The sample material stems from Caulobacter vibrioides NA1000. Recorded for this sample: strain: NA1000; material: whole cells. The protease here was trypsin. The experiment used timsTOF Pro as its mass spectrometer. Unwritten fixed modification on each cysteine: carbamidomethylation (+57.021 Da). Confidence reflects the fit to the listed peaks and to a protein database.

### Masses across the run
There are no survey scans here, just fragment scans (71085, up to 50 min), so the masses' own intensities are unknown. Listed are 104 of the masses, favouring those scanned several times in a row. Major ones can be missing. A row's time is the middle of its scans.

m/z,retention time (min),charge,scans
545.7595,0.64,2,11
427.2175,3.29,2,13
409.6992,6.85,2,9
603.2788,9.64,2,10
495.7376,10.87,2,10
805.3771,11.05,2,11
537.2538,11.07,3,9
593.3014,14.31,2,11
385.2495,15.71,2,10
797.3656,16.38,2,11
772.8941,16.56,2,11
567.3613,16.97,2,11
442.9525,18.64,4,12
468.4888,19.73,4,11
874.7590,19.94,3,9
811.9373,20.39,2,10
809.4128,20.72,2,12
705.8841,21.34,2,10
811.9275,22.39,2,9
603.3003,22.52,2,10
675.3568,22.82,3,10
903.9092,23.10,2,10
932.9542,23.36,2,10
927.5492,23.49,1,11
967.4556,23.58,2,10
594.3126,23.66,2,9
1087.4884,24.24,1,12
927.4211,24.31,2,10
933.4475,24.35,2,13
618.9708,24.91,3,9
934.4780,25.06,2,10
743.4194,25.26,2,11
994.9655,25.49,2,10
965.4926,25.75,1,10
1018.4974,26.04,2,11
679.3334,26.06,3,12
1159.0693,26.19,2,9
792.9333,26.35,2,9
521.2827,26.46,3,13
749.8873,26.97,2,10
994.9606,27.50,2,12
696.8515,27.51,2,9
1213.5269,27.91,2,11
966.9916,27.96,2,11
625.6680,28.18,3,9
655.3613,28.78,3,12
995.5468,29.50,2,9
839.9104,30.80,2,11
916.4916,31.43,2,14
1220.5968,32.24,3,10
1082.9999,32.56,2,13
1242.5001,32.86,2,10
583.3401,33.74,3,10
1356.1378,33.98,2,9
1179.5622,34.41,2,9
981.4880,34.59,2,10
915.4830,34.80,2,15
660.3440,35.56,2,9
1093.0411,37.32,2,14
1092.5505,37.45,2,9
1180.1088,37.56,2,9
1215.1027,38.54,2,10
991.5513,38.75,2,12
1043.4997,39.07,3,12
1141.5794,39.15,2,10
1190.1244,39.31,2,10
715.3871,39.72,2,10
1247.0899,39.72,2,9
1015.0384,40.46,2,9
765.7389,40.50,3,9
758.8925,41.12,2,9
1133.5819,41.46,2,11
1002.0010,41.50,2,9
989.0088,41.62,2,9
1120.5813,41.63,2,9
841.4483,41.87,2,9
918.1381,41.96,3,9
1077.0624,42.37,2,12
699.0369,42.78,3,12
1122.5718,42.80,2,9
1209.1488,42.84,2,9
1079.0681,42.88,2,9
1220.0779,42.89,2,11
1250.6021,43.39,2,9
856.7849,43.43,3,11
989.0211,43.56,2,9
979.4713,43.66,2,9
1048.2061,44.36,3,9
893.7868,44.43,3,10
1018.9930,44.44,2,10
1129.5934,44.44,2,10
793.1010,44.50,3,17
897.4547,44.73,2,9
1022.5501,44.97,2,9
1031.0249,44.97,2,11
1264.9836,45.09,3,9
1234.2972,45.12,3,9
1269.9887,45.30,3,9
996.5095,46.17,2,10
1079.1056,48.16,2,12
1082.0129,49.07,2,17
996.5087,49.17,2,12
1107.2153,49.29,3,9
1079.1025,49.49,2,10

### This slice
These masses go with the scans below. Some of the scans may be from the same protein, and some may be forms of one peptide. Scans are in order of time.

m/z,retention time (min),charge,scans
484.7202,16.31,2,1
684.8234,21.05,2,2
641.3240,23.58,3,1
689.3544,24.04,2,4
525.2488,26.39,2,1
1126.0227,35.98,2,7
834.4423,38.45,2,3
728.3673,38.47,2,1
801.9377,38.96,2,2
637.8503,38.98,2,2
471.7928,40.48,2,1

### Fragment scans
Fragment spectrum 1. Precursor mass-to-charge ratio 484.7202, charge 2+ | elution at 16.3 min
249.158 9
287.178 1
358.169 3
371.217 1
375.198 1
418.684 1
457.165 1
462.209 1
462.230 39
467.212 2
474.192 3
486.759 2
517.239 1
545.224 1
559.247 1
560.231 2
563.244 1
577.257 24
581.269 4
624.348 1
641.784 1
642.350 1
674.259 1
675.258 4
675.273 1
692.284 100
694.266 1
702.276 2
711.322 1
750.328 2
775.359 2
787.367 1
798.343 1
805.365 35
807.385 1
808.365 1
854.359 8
Explained peaks:
375.198 → y3 +RAE
462.230 → y4 +S
577.257 → y5 +D
692.284 → y6 +D
805.365 → y7 +L
358.169 → y3-NH3
559.247 → y5-H2O
560.231 → y5-NH3
675.258 → y6-NH3
249.158 → a2
474.192 → int DDSR
Peptide: YLDDSRAE (prob. 0.99)

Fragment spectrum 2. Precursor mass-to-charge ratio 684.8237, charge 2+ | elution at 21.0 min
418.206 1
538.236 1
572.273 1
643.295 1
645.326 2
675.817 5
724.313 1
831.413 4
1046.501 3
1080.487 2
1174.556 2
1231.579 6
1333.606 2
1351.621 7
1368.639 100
Explained peaks:
418.206 → y3 +ENR
645.326 → y5 +NL
831.413 → y6 +W
1046.501 → y8 +SQ
1174.556 → y9 +Q
1231.579 → y10 +G
538.236 → b5
724.313 → b6 +W
1080.487 → b9 +NLE
675.817 → parent-H2O 2+
1368.639 → parent
Peptide: HGQSQWNLENR (prob. 0.99)

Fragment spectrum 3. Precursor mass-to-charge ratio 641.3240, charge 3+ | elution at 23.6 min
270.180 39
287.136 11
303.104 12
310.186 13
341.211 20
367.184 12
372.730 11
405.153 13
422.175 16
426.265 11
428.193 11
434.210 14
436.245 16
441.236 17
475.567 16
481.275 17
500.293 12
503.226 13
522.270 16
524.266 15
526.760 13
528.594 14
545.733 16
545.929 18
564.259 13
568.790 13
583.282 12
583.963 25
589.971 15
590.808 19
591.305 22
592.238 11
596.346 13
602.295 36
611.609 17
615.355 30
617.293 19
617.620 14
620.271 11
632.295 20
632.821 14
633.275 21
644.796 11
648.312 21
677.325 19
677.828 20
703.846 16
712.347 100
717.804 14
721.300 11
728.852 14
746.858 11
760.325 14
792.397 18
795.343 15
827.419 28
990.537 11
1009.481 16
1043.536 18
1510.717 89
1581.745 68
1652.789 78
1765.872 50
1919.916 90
Explained peaks:
1043.536 → y10
522.270 → y10 2+
590.808 → y11 2+ +H
648.312 → y12 2+ +N[Deamidated]
712.347 → y14 2+ +AG
1510.717 → y15 +S
1581.745 → y16 +A
1652.789 → y17 +A
1765.872 → y18 +I
270.180 → b3 +GVI
827.419 → y8-NH3
746.858 → y15-H2O 2+
481.275 → b6-H2O
287.136 → int ASAG
591.305 → y11 2+ iso1
Peptide: GVIAASAGN[Deamidated]HAQGLAYHGAR (prob. 0.60) / something unlisted (prob. 0.40)

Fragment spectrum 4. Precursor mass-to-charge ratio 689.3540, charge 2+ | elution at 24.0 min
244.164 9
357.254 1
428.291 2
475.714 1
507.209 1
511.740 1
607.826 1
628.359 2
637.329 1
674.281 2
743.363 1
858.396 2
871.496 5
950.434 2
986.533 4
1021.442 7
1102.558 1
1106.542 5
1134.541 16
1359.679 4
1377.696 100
Explained peaks:
244.164 → y2 +PK
357.254 → y3 +L
428.291 → y4 +A
628.359 → y6 +AE
871.496 → y8 +SR
986.533 → y9 +D
607.826 → y11 2+ +LD
507.209 → b4
950.434 → b8
475.714 → b8 2+
1021.442 → b9 +A
1134.541 → b10 +L
1106.542 → a10
1377.696 → parent
Peptide: YLDDSRAEALPK (prob. 0.99)

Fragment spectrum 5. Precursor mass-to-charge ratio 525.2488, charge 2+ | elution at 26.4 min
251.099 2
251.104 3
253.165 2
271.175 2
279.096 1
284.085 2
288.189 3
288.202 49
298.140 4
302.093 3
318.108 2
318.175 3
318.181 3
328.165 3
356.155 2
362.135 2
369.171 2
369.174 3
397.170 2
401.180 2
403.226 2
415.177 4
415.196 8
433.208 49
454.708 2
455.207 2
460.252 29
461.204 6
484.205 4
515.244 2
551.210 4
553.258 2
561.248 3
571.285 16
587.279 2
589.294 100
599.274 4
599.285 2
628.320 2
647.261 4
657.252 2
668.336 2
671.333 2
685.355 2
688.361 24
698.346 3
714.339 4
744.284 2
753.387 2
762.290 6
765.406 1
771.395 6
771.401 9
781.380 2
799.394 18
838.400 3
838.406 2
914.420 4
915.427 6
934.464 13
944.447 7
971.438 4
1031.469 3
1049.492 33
Explained peaks: no assignments
Peptide: no reliable match

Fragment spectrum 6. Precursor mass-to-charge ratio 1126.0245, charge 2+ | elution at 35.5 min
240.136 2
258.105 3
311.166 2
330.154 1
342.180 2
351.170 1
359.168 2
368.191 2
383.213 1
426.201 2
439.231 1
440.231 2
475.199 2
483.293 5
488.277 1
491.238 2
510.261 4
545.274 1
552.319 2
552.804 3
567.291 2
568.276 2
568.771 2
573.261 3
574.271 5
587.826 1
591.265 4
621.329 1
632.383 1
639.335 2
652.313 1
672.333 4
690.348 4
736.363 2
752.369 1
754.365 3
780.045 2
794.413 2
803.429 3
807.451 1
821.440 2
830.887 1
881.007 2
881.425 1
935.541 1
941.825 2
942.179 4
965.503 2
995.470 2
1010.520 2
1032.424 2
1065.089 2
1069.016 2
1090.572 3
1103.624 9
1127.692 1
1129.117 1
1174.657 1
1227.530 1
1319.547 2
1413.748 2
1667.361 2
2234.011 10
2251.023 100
Explained peaks:
383.213 → y3 +HAR
639.335 → y6 +ANA
754.365 → y7 +D
1319.547 → y12
830.887 → y15 2+ +VIE
690.348 → b7
803.429 → b8 +I
736.363 → y7-H2O
573.261 → b6-H2O
672.333 → b7-H2O
2251.023 → parent
Peptide: DFGATVVIEGETYDDANAHAR (prob. 0.90)

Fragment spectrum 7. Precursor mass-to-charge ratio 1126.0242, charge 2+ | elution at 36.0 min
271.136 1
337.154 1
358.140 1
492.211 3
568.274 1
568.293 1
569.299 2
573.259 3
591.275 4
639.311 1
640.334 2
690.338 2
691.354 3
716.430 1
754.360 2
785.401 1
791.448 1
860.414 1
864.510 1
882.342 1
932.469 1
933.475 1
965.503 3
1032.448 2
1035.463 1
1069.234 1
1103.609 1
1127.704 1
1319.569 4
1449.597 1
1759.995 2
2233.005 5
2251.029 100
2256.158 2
The same precursor as scan 6 and at about the same time. Recurring here: scan 6's b7, y7 and y12.
Explained peaks:
568.293 → y5
754.360 → y7 +DA
1032.448 → y9 +YD
1319.569 → y12 +GET
492.211 → b5
591.275 → b6 +V
690.338 → b7 +V
932.469 → b9 +IE
573.259 → b6-H2O
2251.029 → parent
933.475 → b9 iso1
Peptide: DFGATVVIEGETYDDANAHAR (prob. 0.90)

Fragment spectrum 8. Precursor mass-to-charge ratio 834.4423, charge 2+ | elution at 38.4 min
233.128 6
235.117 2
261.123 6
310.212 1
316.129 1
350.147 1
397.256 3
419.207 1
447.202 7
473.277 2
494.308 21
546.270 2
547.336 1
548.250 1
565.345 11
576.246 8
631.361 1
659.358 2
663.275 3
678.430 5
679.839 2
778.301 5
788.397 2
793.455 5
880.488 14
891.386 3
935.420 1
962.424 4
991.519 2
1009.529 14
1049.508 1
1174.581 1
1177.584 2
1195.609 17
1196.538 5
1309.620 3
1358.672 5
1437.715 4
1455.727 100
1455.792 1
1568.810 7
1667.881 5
Explained peaks:
397.256 → y3 +HLK
494.308 → y4 +P
565.345 → y5 +A
678.430 → y6 +I
793.455 → y7 +D
880.488 → y8 +S
1009.529 → y9 +E
1195.609 → y10 +W
1358.672 → y11 +Y
679.839 → y11 2+
1455.727 → y12 +P
1568.810 → y13 +L
310.212 → b3 +VLP
473.277 → b4 +Y
659.358 → b5 +W
788.397 → b6 +E
1174.581 → b10
991.519 → y9-H2O
1437.715 → y12-H2O
631.361 → a5
1667.881 → parent
233.128 → int PY-CO
235.117 → int PH
261.123 → int PY
316.129 → int WE
350.147 → int YW
447.202 → int PYW
576.246 → int PYWE
663.275 → int PYWES
778.301 → int PYWESD
Peptide: VLPYWESDIAPHLK (prob. 0.99)

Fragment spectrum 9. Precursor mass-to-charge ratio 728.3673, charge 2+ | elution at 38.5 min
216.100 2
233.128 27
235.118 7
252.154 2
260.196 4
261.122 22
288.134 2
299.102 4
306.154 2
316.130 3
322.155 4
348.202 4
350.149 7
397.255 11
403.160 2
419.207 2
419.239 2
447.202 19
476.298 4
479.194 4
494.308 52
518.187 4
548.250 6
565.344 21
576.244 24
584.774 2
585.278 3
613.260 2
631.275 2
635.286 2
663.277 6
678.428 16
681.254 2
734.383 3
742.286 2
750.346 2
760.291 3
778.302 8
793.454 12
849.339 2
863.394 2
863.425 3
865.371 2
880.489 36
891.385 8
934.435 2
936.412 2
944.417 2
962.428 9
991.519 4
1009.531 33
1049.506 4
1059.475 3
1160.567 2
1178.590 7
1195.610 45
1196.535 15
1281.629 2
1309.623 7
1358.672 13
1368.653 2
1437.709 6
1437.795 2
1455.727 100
Relative to scan 8, the neutral mass is about 212.15 Da lighter. The peaks in common include scan 8's y4, y5, y6, y7, y8, y9, y10 and y11. Moved by the same mass: scan 8's b4 to 261.122 (b2 here), b5 to 447.202 (b3 here), b6 to 576.244 (b4 here), b10 to 962.428 (b8 here).
Explained peaks:
260.196 → y2 +LK
397.255 → y3 +H
494.308 → y4 +P
565.344 → y5 +A
678.428 → y6 +I
793.454 → y7 +D
880.489 → y8 +S
1009.531 → y9 +E
1195.610 → y10 +W
1358.672 → y11 +Y
261.122 → b2 +PY
447.202 → b3 +W
576.244 → b4 +E
663.277 → b5 +S
778.302 → b6 +D
891.385 → b7 +I
962.428 → b8 +A
1059.475 → b9 +P
1196.535 → b10 +H
1309.623 → b11 +L
476.298 → y4-H2O
991.519 → y9-H2O
1178.590 → y10-NH3
760.291 → b6-H2O
944.417 → b8-H2O
233.128 → a2
419.207 → a3
548.250 → a4
635.286 → a5
863.394 → a7
1281.629 → a11
1455.727 → parent
235.118 → int PH
288.134 → int WE-CO
306.154 → int APH
316.130 → int WE
322.155 → int YW-CO
348.202 → int PHL
350.149 → int YW
403.160 → int WES
419.239 → int IAPH
479.194 → int YWE
518.187 → int WESD
Peptide: PYWESDIAPHLK (prob. 0.99)

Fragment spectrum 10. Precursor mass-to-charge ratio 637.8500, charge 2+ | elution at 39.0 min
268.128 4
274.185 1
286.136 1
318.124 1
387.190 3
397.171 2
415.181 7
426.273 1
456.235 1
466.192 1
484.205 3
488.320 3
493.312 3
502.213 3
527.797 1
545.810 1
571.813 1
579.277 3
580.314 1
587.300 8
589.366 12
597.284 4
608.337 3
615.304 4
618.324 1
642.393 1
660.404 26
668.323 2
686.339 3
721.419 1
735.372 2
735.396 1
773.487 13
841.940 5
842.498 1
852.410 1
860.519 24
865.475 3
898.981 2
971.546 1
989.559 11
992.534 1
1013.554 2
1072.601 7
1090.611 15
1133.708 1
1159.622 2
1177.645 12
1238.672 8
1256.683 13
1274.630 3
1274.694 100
Explained peaks:
274.185 → y2 +VR
488.320 → y4 +TL
589.366 → y5 +T
660.404 → y6 +A
773.487 → y7 +L
860.519 → y8 +S
989.559 → y9 +E
1090.611 → y10 +T
545.810 → y10 2+
1177.645 → y11 +S
286.136 → b3 +PST
415.181 → b4 +E
502.213 → b5 +S
615.304 → b6 +L
686.339 → b7 +A
642.393 → y6-H2O
842.498 → y8-H2O
971.546 → y9-H2O
1072.601 → y10-H2O
1159.622 → y11-H2O
580.314 → y11-H2O 2+
268.128 → b3-H2O
397.171 → b4-H2O
484.205 → b5-H2O
597.284 → b6-H2O
668.323 → b7-H2O
587.300 → a6
1274.694 → parent
Peptide: PSTESLATTLVR (prob. 0.99)

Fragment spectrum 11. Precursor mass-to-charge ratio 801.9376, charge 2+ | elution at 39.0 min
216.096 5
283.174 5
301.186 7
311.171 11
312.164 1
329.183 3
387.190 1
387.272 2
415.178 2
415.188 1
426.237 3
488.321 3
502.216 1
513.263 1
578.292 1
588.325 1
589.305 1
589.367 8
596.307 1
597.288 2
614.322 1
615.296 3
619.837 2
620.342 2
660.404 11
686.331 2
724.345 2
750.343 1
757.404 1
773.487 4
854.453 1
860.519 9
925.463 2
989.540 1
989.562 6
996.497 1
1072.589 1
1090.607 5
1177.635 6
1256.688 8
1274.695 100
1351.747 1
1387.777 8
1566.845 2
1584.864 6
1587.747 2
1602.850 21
Relative to scan 10, this peptide measures about 328.18 Da heavier. Recurring here: scan 10's y4, y5, y6, y7, y8, y9, y10 and y11. Shifted by that mass: scan 10's b3 to 614.322 (b7 here).
Explained peaks:
387.272 → y3 +LVR
488.321 → y4 +T
589.367 → y5 +T
660.404 → y6 +A
773.487 → y7 +L
860.519 → y8 +S
989.562 → y9 +E
1090.607 → y10 +T
1177.635 → y11 +S
1274.695 → y12 +P
1387.777 → y13 +L
216.096 → b3 +GAS
329.183 → b4 +L
426.237 → b5 +P
513.263 → b6 +S
614.322 → b7 +T
1072.589 → y10-H2O
1256.688 → y12-H2O
311.171 → b4-H2O
596.307 → b7-H2O
925.463 → b10-H2O
996.497 → b11-H2O
301.186 → a4
502.216 → int PSTES
615.296 → int PSTESL
Peptide: GASLPSTESLATTLVR (prob. 0.99)

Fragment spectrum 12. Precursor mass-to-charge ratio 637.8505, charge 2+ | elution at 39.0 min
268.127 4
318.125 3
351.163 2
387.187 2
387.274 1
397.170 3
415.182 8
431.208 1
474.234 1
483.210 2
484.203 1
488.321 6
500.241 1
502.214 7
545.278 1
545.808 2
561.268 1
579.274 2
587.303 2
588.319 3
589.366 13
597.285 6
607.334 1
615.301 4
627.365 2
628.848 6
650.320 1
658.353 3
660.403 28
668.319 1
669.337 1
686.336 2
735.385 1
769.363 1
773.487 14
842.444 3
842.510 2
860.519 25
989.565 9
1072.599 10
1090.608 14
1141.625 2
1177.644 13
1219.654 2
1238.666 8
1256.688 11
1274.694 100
Same precursor as scan 10 and at about the same time. The peaks in common include that scan's y5, y6, y7, y8, y9, y10, y10 2+ and y11.
Explained peaks:
387.274 → y3 +LVR
488.321 → y4 +T
589.366 → y5 +T
660.403 → y6 +A
773.487 → y7 +L
860.519 → y8 +S
989.565 → y9 +E
1090.608 → y10 +T
545.808 → y10 2+
1177.644 → y11 +S
415.182 → b4
502.214 → b5 +S
615.301 → b6 +L
686.336 → b7 +A
842.510 → y8-H2O
1072.599 → y10-H2O
268.127 → b3-H2O
397.170 → b4-H2O
484.203 → b5-H2O
597.285 → b6-H2O
668.319 → b7-H2O
387.187 → a4
587.303 → a6
628.848 → parent-H2O 2+
1274.694 → parent
Peptide: PSTESLATTLVR (prob. 0.99)

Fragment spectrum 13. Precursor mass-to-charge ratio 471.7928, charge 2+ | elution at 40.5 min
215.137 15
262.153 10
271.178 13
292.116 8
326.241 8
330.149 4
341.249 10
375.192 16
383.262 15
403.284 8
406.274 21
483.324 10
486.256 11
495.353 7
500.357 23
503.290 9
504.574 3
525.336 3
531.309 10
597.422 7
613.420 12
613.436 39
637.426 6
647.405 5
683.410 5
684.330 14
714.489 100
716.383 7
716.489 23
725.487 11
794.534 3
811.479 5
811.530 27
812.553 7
Explained peaks:
500.357 → y4
613.436 → y5 +L
714.489 → y6 +T
406.274 → y7 2+ +P
330.149 → b3 +MPT
271.178 → y2-NH3
215.137 → int TL
637.426 → int PTLVLL
Peptide: MPTLVLLR (prob. 0.99)

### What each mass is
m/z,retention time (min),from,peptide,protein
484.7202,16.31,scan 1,YLDDSRAE,gpmA
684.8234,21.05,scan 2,HGQSQWNLENR,gpmA
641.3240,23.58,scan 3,GVIAASAGN[Deamidated]HAQGLAYHGAR (uncertain),"L-threonine dehydratase catabolic TdcB (A0A0H3CE74), if the peptide is right"
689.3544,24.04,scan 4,YLDDSRAEALPK,gpmA
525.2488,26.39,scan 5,unassigned,-
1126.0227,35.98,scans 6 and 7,DFGATVVIEGETYDDANAHAR,L-threonine dehydratase catabolic TdcB (A0A0H3CE74)
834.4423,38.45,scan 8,VLPYWESDIAPHLK,gpmA
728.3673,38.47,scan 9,PYWESDIAPHLK,gpmA
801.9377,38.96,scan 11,GASLPSTESLATTLVR,gpmA
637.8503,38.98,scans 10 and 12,PSTESLATTLVR,gpmA
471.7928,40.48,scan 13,MPTLVLLR,gpmA

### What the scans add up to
- Scans 1, 2, 4, 8, 9, 10, 11, 12 and 13: 8 peptides of 2,3-bisphosphoglycerate-dependent phosphoglycerate mutase (gpmA, B8GYN6). These scans cover residues 1-19, 140-169 and 224-235 of its 237 residues.